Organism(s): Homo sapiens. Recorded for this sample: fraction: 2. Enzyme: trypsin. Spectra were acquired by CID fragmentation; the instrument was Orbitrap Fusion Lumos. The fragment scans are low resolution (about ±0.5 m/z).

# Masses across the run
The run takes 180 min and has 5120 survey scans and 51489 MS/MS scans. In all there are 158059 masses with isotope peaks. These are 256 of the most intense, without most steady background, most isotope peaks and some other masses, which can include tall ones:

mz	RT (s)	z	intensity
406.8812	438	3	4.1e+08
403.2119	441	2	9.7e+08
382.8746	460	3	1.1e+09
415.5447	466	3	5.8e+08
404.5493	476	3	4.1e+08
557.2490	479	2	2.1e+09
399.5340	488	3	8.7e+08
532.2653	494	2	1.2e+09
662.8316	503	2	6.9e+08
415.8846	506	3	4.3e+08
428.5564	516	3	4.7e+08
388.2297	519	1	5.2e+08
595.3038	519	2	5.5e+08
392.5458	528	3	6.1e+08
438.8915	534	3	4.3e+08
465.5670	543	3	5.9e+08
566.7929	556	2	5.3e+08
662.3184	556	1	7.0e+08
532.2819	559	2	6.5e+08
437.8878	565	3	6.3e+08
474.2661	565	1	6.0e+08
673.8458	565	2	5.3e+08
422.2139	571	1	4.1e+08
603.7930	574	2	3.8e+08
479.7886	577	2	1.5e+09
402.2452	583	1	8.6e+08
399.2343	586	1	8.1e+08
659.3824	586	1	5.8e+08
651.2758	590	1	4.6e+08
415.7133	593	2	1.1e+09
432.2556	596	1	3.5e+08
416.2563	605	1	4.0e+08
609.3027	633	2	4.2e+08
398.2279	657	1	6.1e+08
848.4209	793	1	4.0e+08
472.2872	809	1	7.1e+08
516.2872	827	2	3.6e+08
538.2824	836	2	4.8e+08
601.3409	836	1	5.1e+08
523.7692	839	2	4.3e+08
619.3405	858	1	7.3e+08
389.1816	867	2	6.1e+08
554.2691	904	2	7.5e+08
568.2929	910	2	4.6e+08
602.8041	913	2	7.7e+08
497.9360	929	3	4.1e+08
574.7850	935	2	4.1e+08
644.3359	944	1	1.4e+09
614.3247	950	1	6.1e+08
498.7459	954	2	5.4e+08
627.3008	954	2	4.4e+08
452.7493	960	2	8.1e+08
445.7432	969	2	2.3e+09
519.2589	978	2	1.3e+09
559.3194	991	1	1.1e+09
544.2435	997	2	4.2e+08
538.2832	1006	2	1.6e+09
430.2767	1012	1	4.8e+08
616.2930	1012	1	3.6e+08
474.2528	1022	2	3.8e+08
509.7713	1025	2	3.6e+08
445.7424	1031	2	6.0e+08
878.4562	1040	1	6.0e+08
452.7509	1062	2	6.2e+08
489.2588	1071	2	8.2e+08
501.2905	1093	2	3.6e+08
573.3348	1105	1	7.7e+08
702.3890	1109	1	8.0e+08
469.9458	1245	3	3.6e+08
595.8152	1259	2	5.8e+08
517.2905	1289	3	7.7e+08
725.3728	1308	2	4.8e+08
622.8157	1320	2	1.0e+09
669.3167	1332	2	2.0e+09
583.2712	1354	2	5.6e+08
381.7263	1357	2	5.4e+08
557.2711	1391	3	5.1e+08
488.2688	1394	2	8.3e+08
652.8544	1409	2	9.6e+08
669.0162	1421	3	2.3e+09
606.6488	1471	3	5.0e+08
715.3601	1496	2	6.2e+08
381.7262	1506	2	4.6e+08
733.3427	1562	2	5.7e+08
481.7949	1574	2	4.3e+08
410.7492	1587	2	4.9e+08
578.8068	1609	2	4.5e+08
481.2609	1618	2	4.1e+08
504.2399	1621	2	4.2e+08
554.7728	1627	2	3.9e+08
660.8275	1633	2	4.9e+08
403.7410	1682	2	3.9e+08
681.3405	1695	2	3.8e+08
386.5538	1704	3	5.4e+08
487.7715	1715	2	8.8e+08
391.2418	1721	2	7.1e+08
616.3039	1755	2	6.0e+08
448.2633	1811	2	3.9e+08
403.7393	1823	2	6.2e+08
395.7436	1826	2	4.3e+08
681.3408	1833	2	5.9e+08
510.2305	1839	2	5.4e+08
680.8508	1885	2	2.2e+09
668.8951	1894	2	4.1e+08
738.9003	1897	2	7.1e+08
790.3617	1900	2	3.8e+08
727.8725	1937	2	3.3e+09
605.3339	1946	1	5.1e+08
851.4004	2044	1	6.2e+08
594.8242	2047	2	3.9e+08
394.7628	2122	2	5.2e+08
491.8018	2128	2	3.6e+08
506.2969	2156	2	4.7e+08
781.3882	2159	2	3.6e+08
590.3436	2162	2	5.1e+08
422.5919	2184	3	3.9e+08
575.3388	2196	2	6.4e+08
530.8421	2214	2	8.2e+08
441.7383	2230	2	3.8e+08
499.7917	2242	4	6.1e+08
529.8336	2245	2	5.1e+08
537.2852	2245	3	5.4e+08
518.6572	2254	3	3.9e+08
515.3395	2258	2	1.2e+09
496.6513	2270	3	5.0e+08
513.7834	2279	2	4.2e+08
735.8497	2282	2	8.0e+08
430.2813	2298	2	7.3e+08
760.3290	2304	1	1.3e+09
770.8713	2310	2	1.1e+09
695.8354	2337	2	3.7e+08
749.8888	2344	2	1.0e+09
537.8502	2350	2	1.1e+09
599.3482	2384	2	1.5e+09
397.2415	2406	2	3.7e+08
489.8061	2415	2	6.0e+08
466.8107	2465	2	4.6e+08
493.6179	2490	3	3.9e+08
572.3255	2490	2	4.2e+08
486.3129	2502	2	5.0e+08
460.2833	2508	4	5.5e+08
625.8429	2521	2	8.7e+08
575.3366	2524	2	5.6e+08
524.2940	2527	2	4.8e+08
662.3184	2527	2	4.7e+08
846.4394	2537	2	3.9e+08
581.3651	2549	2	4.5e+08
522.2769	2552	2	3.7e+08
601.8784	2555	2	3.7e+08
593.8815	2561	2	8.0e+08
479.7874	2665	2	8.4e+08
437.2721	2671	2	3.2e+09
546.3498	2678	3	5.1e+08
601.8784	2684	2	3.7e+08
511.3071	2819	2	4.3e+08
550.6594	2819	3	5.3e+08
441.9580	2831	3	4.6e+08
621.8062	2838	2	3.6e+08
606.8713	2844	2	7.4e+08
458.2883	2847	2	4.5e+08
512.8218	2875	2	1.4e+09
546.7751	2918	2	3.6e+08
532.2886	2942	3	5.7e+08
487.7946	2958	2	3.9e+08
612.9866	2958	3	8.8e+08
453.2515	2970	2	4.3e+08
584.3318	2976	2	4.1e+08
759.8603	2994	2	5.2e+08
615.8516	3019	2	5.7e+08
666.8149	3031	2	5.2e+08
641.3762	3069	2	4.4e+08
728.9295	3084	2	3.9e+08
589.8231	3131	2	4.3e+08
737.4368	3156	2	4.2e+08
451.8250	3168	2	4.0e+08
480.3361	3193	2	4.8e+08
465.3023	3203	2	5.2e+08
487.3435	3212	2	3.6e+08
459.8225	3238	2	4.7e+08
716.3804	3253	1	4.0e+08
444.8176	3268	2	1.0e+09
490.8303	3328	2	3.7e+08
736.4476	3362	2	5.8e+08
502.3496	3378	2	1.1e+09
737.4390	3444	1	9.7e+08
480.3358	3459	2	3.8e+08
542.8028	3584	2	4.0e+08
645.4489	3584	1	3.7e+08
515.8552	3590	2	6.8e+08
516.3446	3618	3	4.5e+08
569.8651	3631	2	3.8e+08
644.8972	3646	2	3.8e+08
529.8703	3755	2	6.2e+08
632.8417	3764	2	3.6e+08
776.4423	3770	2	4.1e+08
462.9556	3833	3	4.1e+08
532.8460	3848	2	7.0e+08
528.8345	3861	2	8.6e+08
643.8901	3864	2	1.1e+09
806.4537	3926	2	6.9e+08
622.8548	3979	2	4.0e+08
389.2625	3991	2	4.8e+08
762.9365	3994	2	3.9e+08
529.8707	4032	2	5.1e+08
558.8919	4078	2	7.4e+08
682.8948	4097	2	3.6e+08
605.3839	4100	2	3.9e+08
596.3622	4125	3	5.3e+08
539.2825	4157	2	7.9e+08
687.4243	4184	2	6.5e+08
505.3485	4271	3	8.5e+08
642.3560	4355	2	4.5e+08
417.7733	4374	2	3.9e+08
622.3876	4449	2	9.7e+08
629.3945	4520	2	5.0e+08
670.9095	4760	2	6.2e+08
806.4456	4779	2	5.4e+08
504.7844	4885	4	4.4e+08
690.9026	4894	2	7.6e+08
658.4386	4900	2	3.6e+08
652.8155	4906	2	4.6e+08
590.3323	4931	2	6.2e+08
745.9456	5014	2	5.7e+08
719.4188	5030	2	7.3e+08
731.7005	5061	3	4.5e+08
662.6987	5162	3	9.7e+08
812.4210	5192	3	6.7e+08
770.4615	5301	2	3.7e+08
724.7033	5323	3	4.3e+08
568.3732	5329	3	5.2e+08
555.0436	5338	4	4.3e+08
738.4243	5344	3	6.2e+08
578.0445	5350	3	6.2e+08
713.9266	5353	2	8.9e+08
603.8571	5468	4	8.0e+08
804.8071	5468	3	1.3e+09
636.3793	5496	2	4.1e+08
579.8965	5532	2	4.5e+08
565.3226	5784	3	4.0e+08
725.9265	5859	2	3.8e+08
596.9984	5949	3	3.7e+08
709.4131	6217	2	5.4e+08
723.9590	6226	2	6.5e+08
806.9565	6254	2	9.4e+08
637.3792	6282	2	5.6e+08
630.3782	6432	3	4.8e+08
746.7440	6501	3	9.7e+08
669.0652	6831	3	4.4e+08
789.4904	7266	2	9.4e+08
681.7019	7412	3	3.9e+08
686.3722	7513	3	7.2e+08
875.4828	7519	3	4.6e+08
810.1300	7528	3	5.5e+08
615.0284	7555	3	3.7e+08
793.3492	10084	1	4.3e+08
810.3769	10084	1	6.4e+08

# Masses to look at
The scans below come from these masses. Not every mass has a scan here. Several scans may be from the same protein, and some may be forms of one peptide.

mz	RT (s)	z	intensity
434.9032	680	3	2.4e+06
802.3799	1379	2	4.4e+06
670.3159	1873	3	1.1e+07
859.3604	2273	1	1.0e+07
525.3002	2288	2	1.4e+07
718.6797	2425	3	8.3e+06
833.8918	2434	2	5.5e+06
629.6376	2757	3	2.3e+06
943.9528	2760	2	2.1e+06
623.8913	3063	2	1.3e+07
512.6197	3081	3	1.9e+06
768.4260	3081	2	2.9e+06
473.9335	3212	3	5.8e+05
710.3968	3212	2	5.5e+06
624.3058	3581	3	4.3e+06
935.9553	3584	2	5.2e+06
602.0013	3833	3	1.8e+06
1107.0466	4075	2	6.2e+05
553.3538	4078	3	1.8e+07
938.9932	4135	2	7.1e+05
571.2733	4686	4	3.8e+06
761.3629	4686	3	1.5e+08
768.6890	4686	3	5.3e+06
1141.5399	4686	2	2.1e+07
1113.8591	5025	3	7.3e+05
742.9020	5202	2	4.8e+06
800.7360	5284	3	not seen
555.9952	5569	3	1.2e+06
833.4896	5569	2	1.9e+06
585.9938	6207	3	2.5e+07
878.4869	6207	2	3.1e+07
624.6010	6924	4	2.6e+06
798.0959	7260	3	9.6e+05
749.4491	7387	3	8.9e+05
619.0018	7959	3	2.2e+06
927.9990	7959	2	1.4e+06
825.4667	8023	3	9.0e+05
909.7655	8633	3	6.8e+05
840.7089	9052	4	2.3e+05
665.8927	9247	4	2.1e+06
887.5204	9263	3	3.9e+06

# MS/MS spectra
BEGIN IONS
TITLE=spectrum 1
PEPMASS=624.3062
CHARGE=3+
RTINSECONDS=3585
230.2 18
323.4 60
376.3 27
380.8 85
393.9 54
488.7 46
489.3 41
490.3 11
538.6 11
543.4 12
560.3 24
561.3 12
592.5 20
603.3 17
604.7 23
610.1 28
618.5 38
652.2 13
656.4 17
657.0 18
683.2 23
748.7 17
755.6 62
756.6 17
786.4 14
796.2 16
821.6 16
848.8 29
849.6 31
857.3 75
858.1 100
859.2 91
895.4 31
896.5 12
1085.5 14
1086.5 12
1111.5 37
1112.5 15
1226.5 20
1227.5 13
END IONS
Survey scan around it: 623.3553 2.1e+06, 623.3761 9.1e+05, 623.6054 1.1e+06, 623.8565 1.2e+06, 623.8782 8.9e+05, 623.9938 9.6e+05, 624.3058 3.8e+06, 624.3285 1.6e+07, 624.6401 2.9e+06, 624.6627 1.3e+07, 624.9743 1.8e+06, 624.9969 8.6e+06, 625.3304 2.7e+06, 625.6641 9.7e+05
Possible peptides:
- [Acetyl]-MEQEPQNGEPAEIK[TMT6plex]	confident
Matched peaks:
ion	m/z
y1	376.3
y5(2+)	393.9
y2	489.3
y2 13C	490.3
b9(2+)	543.4
b4	560.3
y10(2+)	656.4
b13(2+)	748.7
y5	786.4
y13(2+)	849.6
b9	1085.5

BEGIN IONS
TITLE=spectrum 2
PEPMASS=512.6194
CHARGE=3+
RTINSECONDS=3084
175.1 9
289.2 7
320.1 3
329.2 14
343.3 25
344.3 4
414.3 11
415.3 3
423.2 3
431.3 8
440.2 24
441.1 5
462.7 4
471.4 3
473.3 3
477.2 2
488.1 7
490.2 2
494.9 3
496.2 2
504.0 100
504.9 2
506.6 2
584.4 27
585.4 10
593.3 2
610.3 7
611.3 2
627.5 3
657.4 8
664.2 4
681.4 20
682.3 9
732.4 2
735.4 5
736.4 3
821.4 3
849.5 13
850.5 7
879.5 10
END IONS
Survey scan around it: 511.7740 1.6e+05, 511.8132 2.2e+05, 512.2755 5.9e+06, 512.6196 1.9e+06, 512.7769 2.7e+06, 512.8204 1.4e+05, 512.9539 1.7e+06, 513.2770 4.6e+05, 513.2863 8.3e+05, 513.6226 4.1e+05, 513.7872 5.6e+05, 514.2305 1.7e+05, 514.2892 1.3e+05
Possible peptides:
- [TMT6plex]-GTENTFPSPK[TMT6plex]	fairly confident
Matched peaks:
ion	m/z
y4(2+)	329.2
b6-H2O(2+)	431.3
b6(2+)	440.2
y2	473.3
y4	657.4
b5	732.4
b6	879.5

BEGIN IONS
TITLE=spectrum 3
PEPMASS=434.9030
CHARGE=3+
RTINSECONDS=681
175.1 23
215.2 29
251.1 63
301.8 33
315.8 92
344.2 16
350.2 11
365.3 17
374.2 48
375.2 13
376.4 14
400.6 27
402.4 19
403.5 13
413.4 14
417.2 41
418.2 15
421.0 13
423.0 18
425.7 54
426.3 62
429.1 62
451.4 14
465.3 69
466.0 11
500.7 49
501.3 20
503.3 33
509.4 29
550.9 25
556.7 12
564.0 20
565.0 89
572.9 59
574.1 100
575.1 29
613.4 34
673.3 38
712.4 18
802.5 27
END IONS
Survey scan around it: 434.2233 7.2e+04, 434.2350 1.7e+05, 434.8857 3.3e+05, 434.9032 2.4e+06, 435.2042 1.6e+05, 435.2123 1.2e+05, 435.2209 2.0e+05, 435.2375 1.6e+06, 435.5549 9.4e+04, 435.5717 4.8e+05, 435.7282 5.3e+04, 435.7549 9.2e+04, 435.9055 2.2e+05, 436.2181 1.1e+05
Possible peptides:
- [TMT6plex]-RDEVAEAQR	confident
Matched peaks:
ion	m/z
y1	175.1
b2(2+)	251.1
b3(2+)	315.8
b4(2+)	365.3
y3	374.2
y3 13C	375.2
p-H2O(3+)	429.1
b6(2+)	465.3
b7(2+)	500.7
b2	501.3
y4	503.3
b8(2+)	565.0
y6	673.3
b4-NH3	712.4
y7	802.5

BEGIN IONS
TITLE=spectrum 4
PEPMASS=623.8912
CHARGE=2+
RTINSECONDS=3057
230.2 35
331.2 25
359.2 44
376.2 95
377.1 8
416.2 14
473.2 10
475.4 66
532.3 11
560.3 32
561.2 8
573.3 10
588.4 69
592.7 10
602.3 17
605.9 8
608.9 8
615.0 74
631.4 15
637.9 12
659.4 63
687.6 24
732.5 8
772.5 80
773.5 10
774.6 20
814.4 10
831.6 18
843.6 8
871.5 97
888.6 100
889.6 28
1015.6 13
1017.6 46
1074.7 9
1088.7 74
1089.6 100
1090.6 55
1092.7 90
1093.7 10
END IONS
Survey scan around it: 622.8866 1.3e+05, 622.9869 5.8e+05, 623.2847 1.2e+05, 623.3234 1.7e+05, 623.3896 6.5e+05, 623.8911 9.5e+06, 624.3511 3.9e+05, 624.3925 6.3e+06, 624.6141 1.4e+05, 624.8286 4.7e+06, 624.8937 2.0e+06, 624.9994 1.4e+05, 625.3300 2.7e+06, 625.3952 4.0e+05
Possible peptides:
- [TMT6plex]-EGGSVLVK[TMT6plex]	confident
Matched peaks:
ion	m/z
a1	331.2
b1	359.2
y1	376.2
y1 13C	377.1
b2	416.2
b3	473.2
y2	475.4
a4	532.3
b4	560.3
b4 13C	561.2
y3	588.4
p-H2O(2+)	615.0
a5	631.4
b5	659.4
y4	687.6
b6	772.5
b6 13C	773.5
y5	774.6
y6	831.6
a7	843.6
b7	871.5
y7	888.6
y7 13C	889.6

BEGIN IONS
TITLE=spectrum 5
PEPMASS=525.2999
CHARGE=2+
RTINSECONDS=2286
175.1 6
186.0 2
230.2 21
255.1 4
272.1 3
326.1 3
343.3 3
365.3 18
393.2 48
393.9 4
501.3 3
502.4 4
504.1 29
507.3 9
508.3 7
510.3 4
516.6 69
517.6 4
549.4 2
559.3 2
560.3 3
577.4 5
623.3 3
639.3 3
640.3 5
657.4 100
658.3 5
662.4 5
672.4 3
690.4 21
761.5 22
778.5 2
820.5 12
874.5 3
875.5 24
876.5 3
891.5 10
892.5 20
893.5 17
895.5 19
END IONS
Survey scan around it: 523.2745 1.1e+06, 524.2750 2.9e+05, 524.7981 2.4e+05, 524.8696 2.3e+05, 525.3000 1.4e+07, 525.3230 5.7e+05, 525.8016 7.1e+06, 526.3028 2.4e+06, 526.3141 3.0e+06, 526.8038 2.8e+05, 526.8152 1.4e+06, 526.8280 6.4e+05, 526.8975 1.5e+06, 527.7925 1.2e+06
Possible peptides:
- [TMT6plex]-YPSLANR	confident
Matched peaks:
ion	m/z
y1	175.1
y2-NH3	272.1
y3-NH3	343.3
a1	365.3
b1	393.2
p-H2O(2+)	516.6
a3	549.4
b3-H2O	559.3
y5	560.3
b3	577.4
y6-H2O	639.3
y6-NH3	640.3
y6	657.4
y6 13C	658.3
a4	662.4
b4-H2O	672.4
b4	690.4
b5	761.5
b6	875.5
b6 13C	876.5

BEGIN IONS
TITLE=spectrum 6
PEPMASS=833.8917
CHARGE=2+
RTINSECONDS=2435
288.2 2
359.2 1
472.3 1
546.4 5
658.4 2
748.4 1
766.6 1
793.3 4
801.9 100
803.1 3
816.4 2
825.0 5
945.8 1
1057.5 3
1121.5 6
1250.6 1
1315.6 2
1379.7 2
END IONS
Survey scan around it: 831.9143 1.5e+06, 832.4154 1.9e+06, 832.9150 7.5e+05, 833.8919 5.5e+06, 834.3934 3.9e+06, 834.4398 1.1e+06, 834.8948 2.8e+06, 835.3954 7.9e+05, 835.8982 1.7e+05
Possible peptides:
- [TMT6plex]-ELGENM[Oxidation]SDEELR	fairly confident
Matched peaks:
ion	m/z
y2	288.2
b1	359.2
b2	472.3
y4	546.4
b4	658.4
y6	748.4
p-H2O(2+)	825.0
b8	1121.5
b9	1250.6
b10	1379.7

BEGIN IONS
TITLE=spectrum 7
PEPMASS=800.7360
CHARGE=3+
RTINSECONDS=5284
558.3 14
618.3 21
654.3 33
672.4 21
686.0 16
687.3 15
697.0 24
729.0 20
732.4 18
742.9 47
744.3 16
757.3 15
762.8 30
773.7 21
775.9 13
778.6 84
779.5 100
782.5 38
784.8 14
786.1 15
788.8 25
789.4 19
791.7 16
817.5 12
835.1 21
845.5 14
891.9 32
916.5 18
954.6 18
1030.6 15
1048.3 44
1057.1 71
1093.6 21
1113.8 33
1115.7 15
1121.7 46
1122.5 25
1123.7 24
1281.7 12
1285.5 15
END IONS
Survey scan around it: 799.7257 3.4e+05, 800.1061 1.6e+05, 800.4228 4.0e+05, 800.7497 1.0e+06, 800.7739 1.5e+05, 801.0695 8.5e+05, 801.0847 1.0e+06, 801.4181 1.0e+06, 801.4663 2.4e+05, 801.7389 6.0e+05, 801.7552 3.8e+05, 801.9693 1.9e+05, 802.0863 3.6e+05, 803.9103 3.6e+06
Possible peptides: no confident match

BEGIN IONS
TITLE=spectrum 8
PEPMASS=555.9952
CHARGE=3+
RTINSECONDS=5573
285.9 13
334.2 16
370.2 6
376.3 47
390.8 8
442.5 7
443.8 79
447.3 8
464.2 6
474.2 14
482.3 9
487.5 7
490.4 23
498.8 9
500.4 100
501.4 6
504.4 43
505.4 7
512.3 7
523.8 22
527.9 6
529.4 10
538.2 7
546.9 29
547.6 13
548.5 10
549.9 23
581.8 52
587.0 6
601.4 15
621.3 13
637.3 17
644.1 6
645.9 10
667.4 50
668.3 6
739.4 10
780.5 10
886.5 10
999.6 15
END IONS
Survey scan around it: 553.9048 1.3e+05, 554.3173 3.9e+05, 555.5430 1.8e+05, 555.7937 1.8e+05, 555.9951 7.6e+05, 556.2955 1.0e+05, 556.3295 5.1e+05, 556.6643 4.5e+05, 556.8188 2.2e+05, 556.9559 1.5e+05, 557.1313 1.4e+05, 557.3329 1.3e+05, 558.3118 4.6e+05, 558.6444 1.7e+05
Possible peptides:
- [TMT6plex]-NPAVQFLYQK[TMT6plex]	confident
Matched peaks:
ion	m/z
y3(2+)	334.2
b5(2+)	370.2
y1	376.3
y4(2+)	390.8
b6(2+)	443.8
y5(2+)	464.2
b7(2+)	500.4
y2	504.4
y2 13C	505.4
b3	512.3
b8(2+)	581.8
b9(2+)	645.9
y3	667.4
y3 13C	668.3
b5	739.4
y4	780.5
b6	886.5
b7	999.6

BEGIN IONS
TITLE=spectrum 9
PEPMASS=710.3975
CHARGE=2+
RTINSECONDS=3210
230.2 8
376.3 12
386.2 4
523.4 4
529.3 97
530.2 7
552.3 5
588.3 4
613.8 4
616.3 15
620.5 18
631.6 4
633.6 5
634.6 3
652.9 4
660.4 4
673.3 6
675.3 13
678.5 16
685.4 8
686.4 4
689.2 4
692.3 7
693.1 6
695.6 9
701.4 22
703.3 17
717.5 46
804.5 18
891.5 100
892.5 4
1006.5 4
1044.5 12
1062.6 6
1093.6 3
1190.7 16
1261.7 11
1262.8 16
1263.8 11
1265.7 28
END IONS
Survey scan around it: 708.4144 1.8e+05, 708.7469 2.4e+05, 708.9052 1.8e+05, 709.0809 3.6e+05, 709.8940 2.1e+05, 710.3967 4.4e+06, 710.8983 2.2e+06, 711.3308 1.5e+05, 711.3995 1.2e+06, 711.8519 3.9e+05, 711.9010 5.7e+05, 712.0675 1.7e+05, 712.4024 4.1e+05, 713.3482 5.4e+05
Possible peptides:
- [TMT6plex]-PSDSSPPFK[TMT6plex]	confident
Matched peaks:
ion	m/z
y1	376.3
a2	386.2
y2	523.4
b3	529.3
b3 13C	530.2
a4	588.3
b4	616.3
y3	620.5
a5	675.3
b5-H2O	685.4
b5-H2O 13C	686.4
p-H2O(2+)	701.4
b5	703.3
y4	717.5
y5	804.5
y6	891.5
y6 13C	892.5
y7	1006.5
b8	1044.5
y8	1093.6

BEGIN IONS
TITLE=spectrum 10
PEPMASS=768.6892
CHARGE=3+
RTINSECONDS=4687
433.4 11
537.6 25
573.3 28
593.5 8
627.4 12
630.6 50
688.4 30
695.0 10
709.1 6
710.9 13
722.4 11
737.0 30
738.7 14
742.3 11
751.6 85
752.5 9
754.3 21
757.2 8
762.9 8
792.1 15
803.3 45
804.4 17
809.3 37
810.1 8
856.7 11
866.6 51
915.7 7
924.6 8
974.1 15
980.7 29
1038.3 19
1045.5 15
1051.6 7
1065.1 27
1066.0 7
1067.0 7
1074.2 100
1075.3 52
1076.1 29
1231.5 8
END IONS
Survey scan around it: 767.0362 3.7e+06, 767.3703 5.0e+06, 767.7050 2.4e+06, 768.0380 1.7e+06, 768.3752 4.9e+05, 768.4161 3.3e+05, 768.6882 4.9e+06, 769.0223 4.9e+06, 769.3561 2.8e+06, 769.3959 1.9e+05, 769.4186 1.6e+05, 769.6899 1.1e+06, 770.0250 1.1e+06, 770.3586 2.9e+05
Possible peptides: no reliable match

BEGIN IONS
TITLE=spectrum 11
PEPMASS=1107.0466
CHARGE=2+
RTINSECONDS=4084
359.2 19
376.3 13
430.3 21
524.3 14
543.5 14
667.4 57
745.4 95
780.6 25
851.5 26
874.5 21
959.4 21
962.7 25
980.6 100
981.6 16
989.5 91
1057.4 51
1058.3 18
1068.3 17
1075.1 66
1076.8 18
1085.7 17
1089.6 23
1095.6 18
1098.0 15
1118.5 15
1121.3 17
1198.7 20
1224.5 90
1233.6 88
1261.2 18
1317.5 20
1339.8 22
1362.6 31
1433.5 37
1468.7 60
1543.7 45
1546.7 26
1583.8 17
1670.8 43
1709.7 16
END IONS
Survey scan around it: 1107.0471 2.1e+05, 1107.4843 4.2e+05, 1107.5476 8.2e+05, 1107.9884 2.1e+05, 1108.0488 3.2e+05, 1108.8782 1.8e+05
Possible peptides:
- [TMT6plex]-EAISDEDEDEALYQK[TMT6plex]	confident
Matched peaks:
ion	m/z
b1	359.2
y1	376.3
b2	430.3
b3	543.5
y3	667.4
b5	745.4
y4	780.6
y5	851.5
b6	874.5
y6-H2O	962.7
y6	980.6
y6 13C	981.6
b7	989.5
y7	1095.6
p-H2O(2+)	1098.0
b8	1118.5
y8	1224.5
b9	1233.6
y9	1339.8
b10	1362.6
b11	1433.5
y10	1468.7
b12	1546.7
y11	1583.8
y12	1670.8
b13	1709.7

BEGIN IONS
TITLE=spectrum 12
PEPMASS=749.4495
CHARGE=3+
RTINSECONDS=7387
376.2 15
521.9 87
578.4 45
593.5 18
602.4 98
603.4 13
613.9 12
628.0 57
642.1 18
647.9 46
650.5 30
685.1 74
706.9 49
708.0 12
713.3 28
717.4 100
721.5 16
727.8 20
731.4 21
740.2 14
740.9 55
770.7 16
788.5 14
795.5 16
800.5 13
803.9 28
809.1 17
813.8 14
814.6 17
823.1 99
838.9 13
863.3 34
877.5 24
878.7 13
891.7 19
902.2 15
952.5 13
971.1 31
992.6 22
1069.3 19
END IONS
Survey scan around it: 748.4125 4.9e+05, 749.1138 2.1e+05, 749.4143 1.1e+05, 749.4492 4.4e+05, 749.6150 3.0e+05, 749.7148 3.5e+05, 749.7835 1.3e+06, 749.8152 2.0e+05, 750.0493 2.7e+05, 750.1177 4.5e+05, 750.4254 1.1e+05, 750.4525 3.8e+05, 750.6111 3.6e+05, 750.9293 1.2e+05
Possible peptides:
- [TMT6plex]-K[TMT6plex]NILDLVNEFPEK[TMT6plex]	confident
Matched peaks:
ion	m/z
y1	376.2
b5(2+)	521.9
b6(2+)	578.4
y3	602.4
y3 13C	603.4
b7(2+)	628.0
b8(2+)	685.1
y4-H2O	731.4
b3	814.6
b10(2+)	823.1
y6	992.6

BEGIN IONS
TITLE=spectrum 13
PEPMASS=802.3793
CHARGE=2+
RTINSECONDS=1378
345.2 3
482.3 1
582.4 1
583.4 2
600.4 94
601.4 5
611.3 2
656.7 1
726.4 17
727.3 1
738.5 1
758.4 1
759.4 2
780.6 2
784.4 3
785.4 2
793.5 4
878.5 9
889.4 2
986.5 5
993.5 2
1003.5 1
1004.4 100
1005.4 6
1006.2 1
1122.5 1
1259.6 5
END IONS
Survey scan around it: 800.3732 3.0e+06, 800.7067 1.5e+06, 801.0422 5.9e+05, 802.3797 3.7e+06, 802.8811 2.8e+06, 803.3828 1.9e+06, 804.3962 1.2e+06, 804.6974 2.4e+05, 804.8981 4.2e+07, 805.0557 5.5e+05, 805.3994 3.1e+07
Possible peptides:
- [TMT6plex]-DHEDYDPQTVR	confident
Matched peaks:
ion	m/z
b1	345.2
b2	482.3
y5-H2O	582.4
y5	600.4
y5 13C	601.4
b3	611.3
b4	726.4
b4 13C	727.3
p-H2O(2+)	793.5
y7	878.5
b5	889.4
b6-H2O	986.5
b6	1004.4
b6 13C	1005.4
y10	1259.6

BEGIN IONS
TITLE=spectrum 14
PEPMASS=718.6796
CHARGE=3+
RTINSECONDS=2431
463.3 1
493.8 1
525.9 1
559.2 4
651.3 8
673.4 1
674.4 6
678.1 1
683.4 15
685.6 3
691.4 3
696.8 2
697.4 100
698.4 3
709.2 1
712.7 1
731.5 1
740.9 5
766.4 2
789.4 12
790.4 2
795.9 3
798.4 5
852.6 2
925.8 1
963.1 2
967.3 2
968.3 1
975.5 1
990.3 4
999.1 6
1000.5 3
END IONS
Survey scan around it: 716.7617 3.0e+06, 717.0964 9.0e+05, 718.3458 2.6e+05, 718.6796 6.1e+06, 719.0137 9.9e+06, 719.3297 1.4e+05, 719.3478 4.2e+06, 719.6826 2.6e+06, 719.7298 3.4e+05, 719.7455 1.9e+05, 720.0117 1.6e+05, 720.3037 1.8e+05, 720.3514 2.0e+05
Possible peptides:
- [TMT6plex]-DVDDDGEEK[TMT6plex]ELM[Oxidation]ER	confident
Matched peaks:
ion	m/z
b3	559.2
b4	674.4
y9(2+)	683.4
y10(2+)	740.9
b5	789.4
b5 13C	790.4
b10(2+)	795.9
y11(2+)	798.4

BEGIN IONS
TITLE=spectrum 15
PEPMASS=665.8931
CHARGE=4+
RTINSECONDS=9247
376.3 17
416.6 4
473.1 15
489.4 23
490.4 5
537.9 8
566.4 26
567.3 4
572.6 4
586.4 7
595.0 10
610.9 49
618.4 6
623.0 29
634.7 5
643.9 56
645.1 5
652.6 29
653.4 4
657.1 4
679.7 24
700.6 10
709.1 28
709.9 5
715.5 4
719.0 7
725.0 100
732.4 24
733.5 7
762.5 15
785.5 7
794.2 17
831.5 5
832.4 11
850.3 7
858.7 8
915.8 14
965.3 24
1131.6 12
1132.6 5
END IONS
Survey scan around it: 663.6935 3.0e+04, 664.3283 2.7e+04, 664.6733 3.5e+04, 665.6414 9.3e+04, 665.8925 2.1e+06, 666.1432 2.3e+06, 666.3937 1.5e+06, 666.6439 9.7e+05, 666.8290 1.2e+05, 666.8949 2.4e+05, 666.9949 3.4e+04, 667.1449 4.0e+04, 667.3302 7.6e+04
Possible peptides:
- [TMT6plex]-LLGM[Oxidation]GDIEGLIDK[TMT6plex]VNELK[TMT6plex]	confident
Matched peaks:
ion	m/z
y1	376.3
y2	489.4
y2 13C	490.4
b8(2+)	537.9
b9(2+)	566.4
y6(2+)	595.0
y3	618.4
b10(2+)	623.0
y7(2+)	652.6
b11(2+)	679.7
y8(2+)	709.1
y4-NH3	715.5
y4	732.4
y4 13C	733.5
y10(2+)	794.2
y5	831.5
b6	832.4
y11(2+)	858.7
b13(2+)	915.8
b14(2+)	965.3
b9	1131.6
b9 13C	1132.6

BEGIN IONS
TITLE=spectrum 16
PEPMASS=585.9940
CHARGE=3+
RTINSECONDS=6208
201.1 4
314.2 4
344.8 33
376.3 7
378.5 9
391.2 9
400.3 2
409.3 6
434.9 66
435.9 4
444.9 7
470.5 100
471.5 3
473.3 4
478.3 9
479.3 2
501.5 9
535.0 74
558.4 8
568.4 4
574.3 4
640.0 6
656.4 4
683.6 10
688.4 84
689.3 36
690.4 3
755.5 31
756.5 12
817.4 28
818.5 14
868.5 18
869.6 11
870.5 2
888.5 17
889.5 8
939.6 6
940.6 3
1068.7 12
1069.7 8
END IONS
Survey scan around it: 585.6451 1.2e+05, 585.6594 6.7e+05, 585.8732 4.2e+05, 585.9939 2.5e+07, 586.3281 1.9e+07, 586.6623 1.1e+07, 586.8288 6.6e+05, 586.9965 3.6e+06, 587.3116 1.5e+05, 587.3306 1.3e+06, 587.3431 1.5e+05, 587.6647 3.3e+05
Possible peptides:
- [TMT6plex]-TLPDVLAEPLSSER	confident
Matched peaks:
ion	m/z
y6(2+)	344.8
b5(2+)	378.5
y3	391.2
y7(2+)	409.3
b6(2+)	434.9
y8(2+)	444.9
b7(2+)	470.5
y4	478.3
y4 13C	479.3
y9(2+)	501.5
b8(2+)	535.0
b10(2+)	640.0
b4	656.4
b11(2+)	683.6
y6	688.4
y6 13C	689.3
b5	755.5
b5 13C	756.5
y7	817.4
y7 13C	818.5
b6	868.5
b6 13C	869.6
y8	888.5
y8 13C	889.5
b7	939.6
b7 13C	940.6
b8	1068.7
b8 13C	1069.7

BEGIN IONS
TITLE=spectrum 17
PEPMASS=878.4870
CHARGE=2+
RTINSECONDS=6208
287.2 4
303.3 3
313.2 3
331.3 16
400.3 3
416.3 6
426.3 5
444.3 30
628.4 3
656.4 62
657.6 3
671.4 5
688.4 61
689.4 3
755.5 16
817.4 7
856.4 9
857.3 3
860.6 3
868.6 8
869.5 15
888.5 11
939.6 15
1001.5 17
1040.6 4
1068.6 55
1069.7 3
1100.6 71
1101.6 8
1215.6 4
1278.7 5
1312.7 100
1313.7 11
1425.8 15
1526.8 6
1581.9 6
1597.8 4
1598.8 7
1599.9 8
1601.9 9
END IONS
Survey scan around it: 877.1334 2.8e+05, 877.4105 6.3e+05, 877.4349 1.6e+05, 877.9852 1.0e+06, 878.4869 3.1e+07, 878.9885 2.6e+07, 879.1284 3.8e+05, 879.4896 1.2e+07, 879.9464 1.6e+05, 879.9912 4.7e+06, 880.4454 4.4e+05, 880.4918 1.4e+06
The same neutral mass as scan 16, in a different charge state and at about the same time. Shared peaks include that scan's b4, b5, b6, b7, b8, y6, y7 and y8.
Possible peptides:
- [TMT6plex]-TLPDVLAEPLSSER	confident
Matched peaks:
ion	m/z
y2-NH3	287.2
a1	303.3
b1	331.3
y7-H2O(2+)	400.3
a2	416.3
b2-H2O	426.3
b2	444.3
a4	628.4
b4	656.4
b4 13C	657.6
y6-NH3	671.4
y6	688.4
y6 13C	689.4
b5	755.5
y7	817.4
b6	868.6
p-H2O(2+)	869.5
y8	888.5
b7	939.6
y9	1001.5
a8	1040.6
b8	1068.6
b8 13C	1069.7
y10	1100.6
y10 13C	1101.6
y11	1215.6
b10	1278.7
y12	1312.7
y12 13C	1313.7
y13	1425.8
b13	1581.9

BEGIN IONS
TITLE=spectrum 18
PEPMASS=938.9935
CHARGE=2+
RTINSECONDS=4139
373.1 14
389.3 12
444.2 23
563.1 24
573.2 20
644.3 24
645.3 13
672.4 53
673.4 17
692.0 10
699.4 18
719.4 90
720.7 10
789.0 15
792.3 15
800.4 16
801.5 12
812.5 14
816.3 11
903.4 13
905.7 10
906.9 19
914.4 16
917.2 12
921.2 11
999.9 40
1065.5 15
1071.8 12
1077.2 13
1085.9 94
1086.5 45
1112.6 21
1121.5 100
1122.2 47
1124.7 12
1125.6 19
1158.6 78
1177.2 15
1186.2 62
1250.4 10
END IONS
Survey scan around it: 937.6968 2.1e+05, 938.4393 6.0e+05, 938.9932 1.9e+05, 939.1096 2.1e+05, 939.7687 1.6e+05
Possible peptides:
- [TMT6plex]-AGLEVLGSSDPTTSASR	fairly confident
Matched peaks:
ion	m/z
b5	699.4
y7	719.4
y16(2+)	789.0
b6	812.5
y9-H2O	903.4
y11	1065.5
b10	1158.6

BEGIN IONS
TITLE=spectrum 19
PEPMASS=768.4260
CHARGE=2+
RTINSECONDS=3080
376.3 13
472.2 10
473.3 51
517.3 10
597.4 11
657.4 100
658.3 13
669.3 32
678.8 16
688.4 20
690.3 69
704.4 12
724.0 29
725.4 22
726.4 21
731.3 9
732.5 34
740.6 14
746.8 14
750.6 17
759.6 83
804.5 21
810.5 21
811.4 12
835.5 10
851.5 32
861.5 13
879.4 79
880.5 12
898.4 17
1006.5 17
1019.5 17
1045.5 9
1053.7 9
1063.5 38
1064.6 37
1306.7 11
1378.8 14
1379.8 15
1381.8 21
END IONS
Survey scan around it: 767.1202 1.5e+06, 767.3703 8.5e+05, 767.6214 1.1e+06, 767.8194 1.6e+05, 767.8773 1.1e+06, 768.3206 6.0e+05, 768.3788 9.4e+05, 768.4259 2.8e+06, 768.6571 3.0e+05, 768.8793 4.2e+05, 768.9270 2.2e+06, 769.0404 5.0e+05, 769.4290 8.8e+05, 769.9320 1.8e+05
Same neutral mass as scan 2, at another charge and at about the same time. The peaks in common include that scan's b5, b6, y2 and y4.
Possible peptides:
- [TMT6plex]-GTENTFPSPK[TMT6plex]	confident
Matched peaks:
ion	m/z
y1	376.3
y2	473.3
b3	517.3
y4	657.4
y4 13C	658.3
a5	704.4
b5	732.5
p-H2O(2+)	759.6
y5	804.5
b6	879.4
b6 13C	880.5
y7	1019.5
b8-H2O	1045.5
b8	1063.5

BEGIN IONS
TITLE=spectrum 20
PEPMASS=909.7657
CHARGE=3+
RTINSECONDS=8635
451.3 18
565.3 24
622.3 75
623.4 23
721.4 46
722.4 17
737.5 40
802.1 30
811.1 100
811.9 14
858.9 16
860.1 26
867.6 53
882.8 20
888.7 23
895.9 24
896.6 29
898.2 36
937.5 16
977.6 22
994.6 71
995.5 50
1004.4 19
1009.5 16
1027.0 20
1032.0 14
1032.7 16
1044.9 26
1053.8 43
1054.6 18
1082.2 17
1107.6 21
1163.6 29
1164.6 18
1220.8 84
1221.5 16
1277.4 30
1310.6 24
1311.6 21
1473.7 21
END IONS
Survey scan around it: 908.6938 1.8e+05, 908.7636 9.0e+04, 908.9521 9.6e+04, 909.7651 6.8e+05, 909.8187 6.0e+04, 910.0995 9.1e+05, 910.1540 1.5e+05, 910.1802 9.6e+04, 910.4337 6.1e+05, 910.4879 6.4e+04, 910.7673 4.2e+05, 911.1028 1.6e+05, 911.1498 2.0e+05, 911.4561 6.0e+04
Possible peptides:
- [TMT6plex]-FQLEDDGEFYM[Oxidation]IGSEVGNYLR	confident
Matched peaks:
ion	m/z
y3	451.3
y4	565.3
y5	622.3
y5 13C	623.4
y6	721.4
y6 13C	722.4
b10(2+)	737.5
b11-H2O(2+)	802.1
b11(2+)	811.1
b12(2+)	867.6
b13(2+)	895.9
y8	937.5
b6	977.6
y9	994.6
y9 13C	995.5
b15(2+)	1004.4
b16(2+)	1053.8
b17(2+)	1082.2
y10	1107.6
b8	1163.6
b8 13C	1164.6
b19(2+)	1220.8
b20(2+)	1277.4
b9	1310.6
b9 13C	1311.6
b10	1473.7

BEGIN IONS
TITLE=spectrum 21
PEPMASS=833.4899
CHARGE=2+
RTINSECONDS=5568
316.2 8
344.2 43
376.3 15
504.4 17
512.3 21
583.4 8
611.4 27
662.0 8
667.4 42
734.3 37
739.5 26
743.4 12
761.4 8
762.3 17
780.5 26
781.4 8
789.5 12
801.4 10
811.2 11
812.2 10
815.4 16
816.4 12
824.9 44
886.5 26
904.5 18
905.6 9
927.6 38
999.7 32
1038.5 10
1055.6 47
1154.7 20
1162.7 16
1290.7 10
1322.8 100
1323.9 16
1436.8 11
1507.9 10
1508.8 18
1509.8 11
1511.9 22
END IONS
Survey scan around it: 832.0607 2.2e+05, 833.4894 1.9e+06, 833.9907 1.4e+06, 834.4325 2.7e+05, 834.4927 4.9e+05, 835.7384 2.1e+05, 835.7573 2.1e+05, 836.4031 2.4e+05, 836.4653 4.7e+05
Same neutral mass as scan 8, at another charge and at about the same time. Recurring here: that scan's b3, b5, b6, b7, y1, y2, y3 and y4.
Possible peptides:
- [TMT6plex]-NPAVQFLYQK[TMT6plex]	confident
Matched peaks:
ion	m/z
a1	316.2
b1	344.2
y1	376.3
y2	504.4
b3	512.3
a4	583.4
b4	611.4
y9(2+)	662.0
y3	667.4
b5	739.5
y4	780.5
y4 13C	781.4
p-H2O(2+)	824.9
b6	886.5
y5	927.6
b7	999.7
y6-NH3	1038.5
y6	1055.6
y7	1154.7
b8	1162.7
b9	1290.7
y9	1322.8
y9 13C	1323.9

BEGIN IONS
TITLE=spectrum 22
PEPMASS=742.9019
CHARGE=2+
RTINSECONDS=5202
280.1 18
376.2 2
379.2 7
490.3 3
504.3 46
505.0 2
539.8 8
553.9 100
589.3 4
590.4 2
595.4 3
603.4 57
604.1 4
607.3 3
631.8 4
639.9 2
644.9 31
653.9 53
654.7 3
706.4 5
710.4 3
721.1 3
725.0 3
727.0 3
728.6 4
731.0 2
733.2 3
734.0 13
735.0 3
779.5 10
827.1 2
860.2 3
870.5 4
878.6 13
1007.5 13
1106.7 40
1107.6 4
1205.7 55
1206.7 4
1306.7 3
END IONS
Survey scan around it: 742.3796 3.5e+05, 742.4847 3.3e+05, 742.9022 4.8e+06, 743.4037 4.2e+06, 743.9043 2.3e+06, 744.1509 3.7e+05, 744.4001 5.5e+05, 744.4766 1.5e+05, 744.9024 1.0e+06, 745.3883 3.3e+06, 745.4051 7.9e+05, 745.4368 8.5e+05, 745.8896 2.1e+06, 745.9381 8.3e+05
Possible peptides:
- [TMT6plex]-LHDAIVEVVTC[Carbamidomethyl]	confident
Matched peaks:
ion	m/z
y2	280.1
y3	379.2
b7(2+)	504.3
b8(2+)	553.9
y5-H2O	589.3
y5-H2O 13C	590.4
b3	595.4
b9(2+)	603.4
y5	607.3
b10-H2O(2+)	644.9
b10(2+)	653.9
y6	706.4
p-H2O(2+)	734.0
b5	779.5
b6	878.6
b7	1007.5
b8	1106.7
b8 13C	1107.6
b9	1205.7
b9 13C	1206.7
b10	1306.7

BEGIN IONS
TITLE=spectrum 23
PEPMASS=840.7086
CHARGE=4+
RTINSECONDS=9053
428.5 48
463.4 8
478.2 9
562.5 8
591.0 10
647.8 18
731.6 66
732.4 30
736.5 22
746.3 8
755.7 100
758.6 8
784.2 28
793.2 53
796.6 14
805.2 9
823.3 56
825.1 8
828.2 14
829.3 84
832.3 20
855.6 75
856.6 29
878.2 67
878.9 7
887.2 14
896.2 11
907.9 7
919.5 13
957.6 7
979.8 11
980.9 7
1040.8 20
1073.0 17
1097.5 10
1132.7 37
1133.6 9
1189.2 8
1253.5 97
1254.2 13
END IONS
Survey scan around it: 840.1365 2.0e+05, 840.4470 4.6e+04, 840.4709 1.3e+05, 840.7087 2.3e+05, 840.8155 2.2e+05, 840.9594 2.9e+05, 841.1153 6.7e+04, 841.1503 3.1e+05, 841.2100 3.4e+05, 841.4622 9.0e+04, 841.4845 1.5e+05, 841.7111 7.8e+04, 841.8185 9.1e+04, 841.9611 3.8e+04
Possible peptides:
- [TMT6plex]-YLSHLPLTC[Carbamidomethyl]EFSIC[Carbamidomethyl]ELALQPPVVSK[TMT6plex]	fairly confident
Matched peaks:
ion	m/z
y6(2+)	428.5
y2	463.4
a2	478.2
y3	562.5
y5	758.6
y6	855.6
y6 13C	856.6
b13-H2O(2+)	887.2
b13(2+)	896.2
b15(2+)	1040.8
b16(2+)	1097.5
b17(2+)	1132.7
b18(2+)	1189.2
b19(2+)	1253.5

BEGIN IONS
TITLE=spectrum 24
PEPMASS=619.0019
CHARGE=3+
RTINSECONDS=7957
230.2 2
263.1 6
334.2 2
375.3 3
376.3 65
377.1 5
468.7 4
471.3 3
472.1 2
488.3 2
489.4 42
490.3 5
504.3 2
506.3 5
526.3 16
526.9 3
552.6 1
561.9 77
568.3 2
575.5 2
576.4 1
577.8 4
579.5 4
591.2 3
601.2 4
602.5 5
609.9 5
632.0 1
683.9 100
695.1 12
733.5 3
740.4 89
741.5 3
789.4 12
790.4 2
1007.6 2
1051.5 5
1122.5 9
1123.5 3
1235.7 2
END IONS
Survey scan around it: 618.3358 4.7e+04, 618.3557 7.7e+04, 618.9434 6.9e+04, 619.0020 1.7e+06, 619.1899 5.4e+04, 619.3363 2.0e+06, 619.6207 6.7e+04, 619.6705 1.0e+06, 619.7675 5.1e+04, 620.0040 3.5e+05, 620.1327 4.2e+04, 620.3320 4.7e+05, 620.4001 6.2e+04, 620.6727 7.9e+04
Possible peptides:
- [TMT6plex]-ETDDVFDALMLK[TMT6plex]	confident
Matched peaks:
ion	m/z
y1	376.3
y1 13C	377.1
b6(2+)	468.7
y2	489.4
y2 13C	490.3
b7(2+)	526.3
b8(2+)	561.9
y3-H2O	602.5
b10(2+)	683.9
y4	733.5
b11(2+)	740.4
b5	789.4
b5 13C	790.4
b7	1051.5
b8	1122.5
b8 13C	1123.5
b9	1235.7

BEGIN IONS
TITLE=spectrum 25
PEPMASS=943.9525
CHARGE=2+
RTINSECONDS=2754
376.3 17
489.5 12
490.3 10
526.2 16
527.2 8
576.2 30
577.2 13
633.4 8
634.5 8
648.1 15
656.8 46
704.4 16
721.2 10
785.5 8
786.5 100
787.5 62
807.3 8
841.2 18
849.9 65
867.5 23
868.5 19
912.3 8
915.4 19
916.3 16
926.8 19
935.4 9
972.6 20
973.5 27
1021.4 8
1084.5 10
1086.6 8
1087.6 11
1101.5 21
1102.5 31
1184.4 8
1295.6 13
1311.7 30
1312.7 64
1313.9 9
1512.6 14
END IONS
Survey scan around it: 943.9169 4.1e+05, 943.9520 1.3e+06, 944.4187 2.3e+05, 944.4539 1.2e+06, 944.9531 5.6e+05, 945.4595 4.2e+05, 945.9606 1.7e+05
Relative to scan 1, this peptide measures about 15.99 Da heavier. Recurring here: scan 1's y1, y2, y5 and y10(2+). Shifted by that mass: scan 1's b4 to 576.2, b9 to 1101.5.
Possible peptides:
- [Acetyl]-M[Oxidation]EQEPQNGEPAEIK[TMT6plex]	confident
Matched peaks:
ion	m/z
y1	376.3
y2	489.5
b4	576.2
b4 13C	577.2
y10(2+)	656.8
y11(2+)	721.2
y5	786.5
y5 13C	787.5
b7	915.4
y7	972.6
y8	1086.6
b9	1101.5
y10	1311.7

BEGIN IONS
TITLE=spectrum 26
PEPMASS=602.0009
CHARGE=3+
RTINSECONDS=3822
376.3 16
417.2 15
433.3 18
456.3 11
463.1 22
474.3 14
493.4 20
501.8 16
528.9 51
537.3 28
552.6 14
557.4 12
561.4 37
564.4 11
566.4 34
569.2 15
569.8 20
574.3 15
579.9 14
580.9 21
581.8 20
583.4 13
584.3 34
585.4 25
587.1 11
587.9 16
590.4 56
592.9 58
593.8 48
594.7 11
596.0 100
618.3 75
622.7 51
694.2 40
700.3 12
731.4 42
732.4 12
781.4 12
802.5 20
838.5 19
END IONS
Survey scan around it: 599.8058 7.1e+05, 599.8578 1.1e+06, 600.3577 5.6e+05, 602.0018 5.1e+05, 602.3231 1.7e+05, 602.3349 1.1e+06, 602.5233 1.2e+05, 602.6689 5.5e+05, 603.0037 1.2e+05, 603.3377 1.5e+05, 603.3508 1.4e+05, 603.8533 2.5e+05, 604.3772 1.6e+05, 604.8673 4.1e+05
Possible peptides:
- QNK[TMT6plex]PTGFALGSIEGR	confident
Matched peaks:
ion	m/z
y4-H2O	456.3
y4	474.3
b7(2+)	501.8
b8(2+)	537.3
y5	561.4
b3-NH3	583.4
p-H2O(3+)	596.0
y6	618.3
b10(2+)	622.7
y7	731.4
y7 13C	732.4
y13(2+) or b5-NH3	781.4
y8	802.5
y14(2+) or b6-NH3	838.5

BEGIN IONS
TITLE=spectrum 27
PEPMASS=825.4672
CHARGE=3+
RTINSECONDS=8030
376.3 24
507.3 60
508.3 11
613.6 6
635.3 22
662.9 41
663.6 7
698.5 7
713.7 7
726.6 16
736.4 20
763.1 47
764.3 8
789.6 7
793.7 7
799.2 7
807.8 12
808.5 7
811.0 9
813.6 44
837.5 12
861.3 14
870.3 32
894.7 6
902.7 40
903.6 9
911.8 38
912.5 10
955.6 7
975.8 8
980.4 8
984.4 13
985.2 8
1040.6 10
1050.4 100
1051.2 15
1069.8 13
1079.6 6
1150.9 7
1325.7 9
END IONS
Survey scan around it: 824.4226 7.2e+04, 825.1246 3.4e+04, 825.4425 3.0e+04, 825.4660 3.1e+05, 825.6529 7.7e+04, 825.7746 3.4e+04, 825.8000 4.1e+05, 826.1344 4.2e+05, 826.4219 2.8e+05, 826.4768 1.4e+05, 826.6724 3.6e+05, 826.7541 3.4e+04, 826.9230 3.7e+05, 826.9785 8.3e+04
Possible peptides:
- [TMT6plex]-GLGGLVWQGQVAELTTQMK[TMT6plex]	confident
Matched peaks:
ion	m/z
y1	376.3
y2	507.3
y2 13C	508.3
b10(2+)	613.6
y3	635.3
b11(2+)	662.9
b6	726.6
y4	736.4
b13(2+)	763.1
y5	837.5
b15-H2O(2+)	861.3
b15(2+)	870.3
b16-H2O(2+)	911.8
b7	912.5
b17-H2O(2+)	975.8
b17(2+)	984.4
b8	1040.6
b18(2+)	1050.4

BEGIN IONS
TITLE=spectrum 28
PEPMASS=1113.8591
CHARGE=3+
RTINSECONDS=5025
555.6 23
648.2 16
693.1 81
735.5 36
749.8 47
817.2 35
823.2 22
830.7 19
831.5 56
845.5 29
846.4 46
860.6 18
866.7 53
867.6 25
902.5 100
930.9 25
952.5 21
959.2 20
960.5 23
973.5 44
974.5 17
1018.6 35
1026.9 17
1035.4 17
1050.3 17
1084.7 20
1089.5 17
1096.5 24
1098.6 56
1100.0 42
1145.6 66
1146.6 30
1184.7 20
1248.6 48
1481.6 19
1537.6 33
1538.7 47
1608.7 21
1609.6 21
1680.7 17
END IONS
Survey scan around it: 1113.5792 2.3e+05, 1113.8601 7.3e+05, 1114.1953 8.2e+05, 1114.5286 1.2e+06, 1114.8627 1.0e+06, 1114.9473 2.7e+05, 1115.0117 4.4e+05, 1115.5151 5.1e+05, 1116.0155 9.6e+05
Possible peptides:
- [TMT6plex]-SGAGVC[Carbamidomethyl]VLHNC[Carbamidomethyl]IYAAGGYDGQDQLNSVER	fairly confident
Matched peaks:
ion	m/z
b11(2+)	693.1
b12(2+)	749.8
y7	845.5
y23(3+) or b7	860.6
b14(2+)	866.7
b16(2+)	930.9
b17(2+)	959.2
y8	960.5
b8	973.5
b8 13C	974.5
y10	1145.6
y10 13C	1146.6
y14	1537.6
y15	1608.7
y15 13C	1609.6

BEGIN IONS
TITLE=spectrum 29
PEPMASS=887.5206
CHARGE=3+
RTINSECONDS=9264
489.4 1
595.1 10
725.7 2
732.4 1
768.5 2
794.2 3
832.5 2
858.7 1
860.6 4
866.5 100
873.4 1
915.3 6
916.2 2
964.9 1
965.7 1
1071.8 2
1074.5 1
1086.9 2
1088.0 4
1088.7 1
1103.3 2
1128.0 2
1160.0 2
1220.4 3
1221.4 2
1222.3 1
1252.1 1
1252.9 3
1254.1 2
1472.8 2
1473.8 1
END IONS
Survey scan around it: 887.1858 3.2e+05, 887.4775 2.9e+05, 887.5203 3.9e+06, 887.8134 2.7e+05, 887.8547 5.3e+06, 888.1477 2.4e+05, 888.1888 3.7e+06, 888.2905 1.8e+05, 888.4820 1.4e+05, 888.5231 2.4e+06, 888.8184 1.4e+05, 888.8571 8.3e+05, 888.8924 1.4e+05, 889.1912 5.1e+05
Possible peptides:
- [TMT6plex]-LLGM[Oxidation]GDIEGLIDK[TMT6plex]VNELK[TMT6plex]	fairly confident
Matched peaks:
ion	m/z
y6(2+)	595.1
y10(2+)	794.2
y12(2+)	915.3
b16(2+)	1086.9
y17(2+)	1160.0
b12	1472.8
b12 13C	1473.8

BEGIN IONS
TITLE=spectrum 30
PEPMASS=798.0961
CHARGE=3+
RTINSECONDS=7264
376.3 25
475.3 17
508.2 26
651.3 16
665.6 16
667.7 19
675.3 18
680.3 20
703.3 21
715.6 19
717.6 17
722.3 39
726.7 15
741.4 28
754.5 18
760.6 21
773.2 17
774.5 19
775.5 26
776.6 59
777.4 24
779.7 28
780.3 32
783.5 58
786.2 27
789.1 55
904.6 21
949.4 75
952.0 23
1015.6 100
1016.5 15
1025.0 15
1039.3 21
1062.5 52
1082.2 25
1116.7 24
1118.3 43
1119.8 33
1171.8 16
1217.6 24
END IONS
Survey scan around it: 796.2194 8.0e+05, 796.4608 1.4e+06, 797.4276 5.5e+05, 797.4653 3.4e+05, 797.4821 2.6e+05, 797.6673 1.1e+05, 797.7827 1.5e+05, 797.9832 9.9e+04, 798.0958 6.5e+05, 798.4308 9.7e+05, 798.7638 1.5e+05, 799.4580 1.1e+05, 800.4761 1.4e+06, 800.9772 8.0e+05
Possible peptides:
- [TMT6plex]-DINMMDILTTPSMAK[TMT6plex]PR	confident
Matched peaks:
ion	m/z
y7(2+)	508.2
a4	675.3
b4	703.3
y11(2+)	722.3
y12(2+)	780.3
b6	949.4
y7	1015.6
y7 13C	1016.5
y16(2+)	1025.0
b7	1062.5
y8	1116.7
y9	1217.6

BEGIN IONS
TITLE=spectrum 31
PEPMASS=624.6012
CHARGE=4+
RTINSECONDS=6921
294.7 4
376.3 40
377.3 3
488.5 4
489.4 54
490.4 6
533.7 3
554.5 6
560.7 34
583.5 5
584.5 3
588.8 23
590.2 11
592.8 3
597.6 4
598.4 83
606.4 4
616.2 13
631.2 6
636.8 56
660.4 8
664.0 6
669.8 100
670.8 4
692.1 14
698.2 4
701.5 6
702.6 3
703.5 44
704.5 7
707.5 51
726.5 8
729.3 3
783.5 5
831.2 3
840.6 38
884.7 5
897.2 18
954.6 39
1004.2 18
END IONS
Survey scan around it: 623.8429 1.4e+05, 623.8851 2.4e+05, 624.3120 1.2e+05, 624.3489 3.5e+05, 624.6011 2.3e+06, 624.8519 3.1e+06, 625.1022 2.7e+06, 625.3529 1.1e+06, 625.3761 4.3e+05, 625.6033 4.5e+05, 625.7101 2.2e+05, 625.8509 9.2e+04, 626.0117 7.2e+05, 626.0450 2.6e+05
Possible peptides:
- [TMT6plex]-LHDLMHFNTLNNIDVIK[TMT6plex]	confident
Matched peaks:
ion	m/z
y3(2+)	294.7
y1	376.3
y1 13C	377.3
y2	489.4
y2 13C	490.4
b12(3+)	560.7
b13(3+)	598.4
b14(3+)	636.8
b9(2+) or b15(3+)	669.8
y4	703.5
y4 13C	704.5
b16(3+)	707.5
b10(2+)	726.5
b11(2+)	783.5
b12(2+)	840.6
b13(2+)	897.2
b14(2+)	954.6
b15(2+)	1004.2

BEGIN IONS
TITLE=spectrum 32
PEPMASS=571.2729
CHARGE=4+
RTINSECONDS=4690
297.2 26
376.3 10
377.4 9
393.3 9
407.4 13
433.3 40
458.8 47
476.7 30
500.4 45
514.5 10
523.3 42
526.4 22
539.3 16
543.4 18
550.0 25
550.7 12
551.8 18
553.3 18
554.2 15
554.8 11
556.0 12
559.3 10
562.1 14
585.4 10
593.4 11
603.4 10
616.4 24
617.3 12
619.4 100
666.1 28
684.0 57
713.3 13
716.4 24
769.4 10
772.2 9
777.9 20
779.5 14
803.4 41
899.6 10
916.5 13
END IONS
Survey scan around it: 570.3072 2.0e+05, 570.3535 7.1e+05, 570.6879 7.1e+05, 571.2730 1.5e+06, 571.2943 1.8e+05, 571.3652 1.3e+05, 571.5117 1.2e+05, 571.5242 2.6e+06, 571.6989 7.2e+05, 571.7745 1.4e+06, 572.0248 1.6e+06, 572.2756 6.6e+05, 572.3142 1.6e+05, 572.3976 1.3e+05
Possible peptides:
- [TMT6plex]-DIDDDLEGEVTEEC[Carbamidomethyl]GK[TMT6plex]	confident
Matched peaks:
ion	m/z
y3(2+)	297.2
y1	376.3
y2	433.3
b6(2+)	458.8
y6(2+)	476.7
b7(2+)	523.3
y7(2+)	526.4
b8(2+)	551.8
y3	593.4
b9(2+)	616.4
y9(2+)	619.4
b10(2+)	666.1
y10(2+)	684.0
b11(2+)	716.4
b5	803.4
b6	916.5

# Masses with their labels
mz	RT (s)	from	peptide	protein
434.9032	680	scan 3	[TMT6plex]-RDEVAEAQR	RNF10
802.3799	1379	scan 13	[TMT6plex]-DHEDYDPQTVR	USP9X (or a close relative)
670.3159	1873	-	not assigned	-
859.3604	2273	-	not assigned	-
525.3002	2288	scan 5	[TMT6plex]-YPSLANR	DNM1L
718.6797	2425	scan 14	[TMT6plex]-DVDDDGEEK[TMT6plex]ELM[Oxidation]ER	ABCF1
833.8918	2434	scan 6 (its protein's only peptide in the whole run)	[TMT6plex]-ELGENM[Oxidation]SDEELR	CETN3 (rests on one peptide)
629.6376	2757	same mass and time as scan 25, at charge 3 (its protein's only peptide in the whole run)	[Acetyl]-M[Oxidation]EQEPQNGEPAEIK[TMT6plex]	SPART (rests on one peptide)
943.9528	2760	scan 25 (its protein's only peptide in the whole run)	[Acetyl]-M[Oxidation]EQEPQNGEPAEIK[TMT6plex]	SPART (rests on one peptide)
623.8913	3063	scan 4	[TMT6plex]-EGGSVLVK[TMT6plex]	GRHL2
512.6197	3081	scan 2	[TMT6plex]-GTENTFPSPK[TMT6plex]	NDEL1
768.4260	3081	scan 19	[TMT6plex]-GTENTFPSPK[TMT6plex]	NDEL1
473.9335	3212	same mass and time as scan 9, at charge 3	[TMT6plex]-PSDSSPPFK[TMT6plex]	PLA2G4A
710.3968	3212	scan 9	[TMT6plex]-PSDSSPPFK[TMT6plex]	PLA2G4A
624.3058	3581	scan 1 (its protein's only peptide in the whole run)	[Acetyl]-MEQEPQNGEPAEIK[TMT6plex]	SPART (rests on one peptide)
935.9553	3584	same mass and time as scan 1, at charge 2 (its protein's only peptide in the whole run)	[Acetyl]-MEQEPQNGEPAEIK[TMT6plex]	SPART (rests on one peptide)
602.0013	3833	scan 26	QNK[TMT6plex]PTGFALGSIEGR	RAE1
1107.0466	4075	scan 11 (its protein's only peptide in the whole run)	[TMT6plex]-EAISDEDEDEALYQK[TMT6plex]	TANGO6 (rests on one peptide)
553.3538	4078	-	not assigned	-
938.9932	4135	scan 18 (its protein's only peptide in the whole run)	[TMT6plex]-AGLEVLGSSDPTTSASR	DLGAP5 (rests on one peptide)
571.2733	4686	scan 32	[TMT6plex]-DIDDDLEGEVTEEC[Carbamidomethyl]GK[TMT6plex]	PUF60 (or a close relative)
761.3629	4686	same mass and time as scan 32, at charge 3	[TMT6plex]-DIDDDLEGEVTEEC[Carbamidomethyl]GK[TMT6plex]	PUF60 (or a close relative)
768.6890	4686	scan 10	not assigned	-
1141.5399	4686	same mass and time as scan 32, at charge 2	[TMT6plex]-DIDDDLEGEVTEEC[Carbamidomethyl]GK[TMT6plex]	PUF60 (or a close relative)
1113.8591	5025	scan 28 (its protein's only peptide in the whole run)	[TMT6plex]-SGAGVC[Carbamidomethyl]VLHNC[Carbamidomethyl]IYAAGGYDGQDQLNSVER	KEAP1 (rests on one peptide)
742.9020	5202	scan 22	[TMT6plex]-LHDAIVEVVTC[Carbamidomethyl]	DNM1L
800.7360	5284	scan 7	not assigned	-
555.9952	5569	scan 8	[TMT6plex]-NPAVQFLYQK[TMT6plex]	LTN1
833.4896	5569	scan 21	[TMT6plex]-NPAVQFLYQK[TMT6plex]	LTN1
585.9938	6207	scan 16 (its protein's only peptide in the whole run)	[TMT6plex]-TLPDVLAEPLSSER	MMADHC (rests on one peptide)
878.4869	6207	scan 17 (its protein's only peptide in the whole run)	[TMT6plex]-TLPDVLAEPLSSER	MMADHC (rests on one peptide)
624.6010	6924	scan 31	[TMT6plex]-LHDLMHFNTLNNIDVIK[TMT6plex]	PLA2G4A
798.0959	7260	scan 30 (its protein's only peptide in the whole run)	[TMT6plex]-DINMMDILTTPSMAK[TMT6plex]PR	MASTL (rests on one peptide)
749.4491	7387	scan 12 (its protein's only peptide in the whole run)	[TMT6plex]-K[TMT6plex]NILDLVNEFPEK[TMT6plex]	OXNAD1 (rests on one peptide)
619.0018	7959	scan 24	[TMT6plex]-ETDDVFDALMLK[TMT6plex]	GRHL2
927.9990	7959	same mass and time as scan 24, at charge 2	[TMT6plex]-ETDDVFDALMLK[TMT6plex]	GRHL2
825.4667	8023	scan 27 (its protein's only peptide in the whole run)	[TMT6plex]-GLGGLVWQGQVAELTTQMK[TMT6plex]	RBFA (rests on one peptide)
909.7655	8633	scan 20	[TMT6plex]-FQLEDDGEFYM[Oxidation]IGSEVGNYLR	SMARCB1
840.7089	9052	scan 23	[TMT6plex]-YLSHLPLTC[Carbamidomethyl]EFSIC[Carbamidomethyl]ELALQPPVVSK[TMT6plex]	RNF10
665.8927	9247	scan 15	[TMT6plex]-LLGM[Oxidation]GDIEGLIDK[TMT6plex]VNELK[TMT6plex]	SRP54
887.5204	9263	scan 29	[TMT6plex]-LLGM[Oxidation]GDIEGLIDK[TMT6plex]VNELK[TMT6plex]	SRP54

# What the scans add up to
- Scans 3 and 23: 2 peptides of E3 ubiquitin-protein ligase RNF10 (RNF10, Q8N5U6). These scans cover residues 116-124 and 563-587 of its 811 residues.
- Scans 4 and 24: 2 peptides of Grainyhead-like protein 2 homolog (GRHL2, Q6ISB3). These scans cover residues 505-512 and 545-556 of its 625 residues.
- Scans 5 and 22: 2 peptides of Dynamin-1-like protein (DNM1L, O00429). These scans cover residues 273-279 and 460-470 of its 736 residues.
- Scans 9 and 31: 2 peptides of Cytosolic phospholipase A2 (PLA2G4A, P47712). These scans cover residues 580-588 and 693-709 of its 749 residues.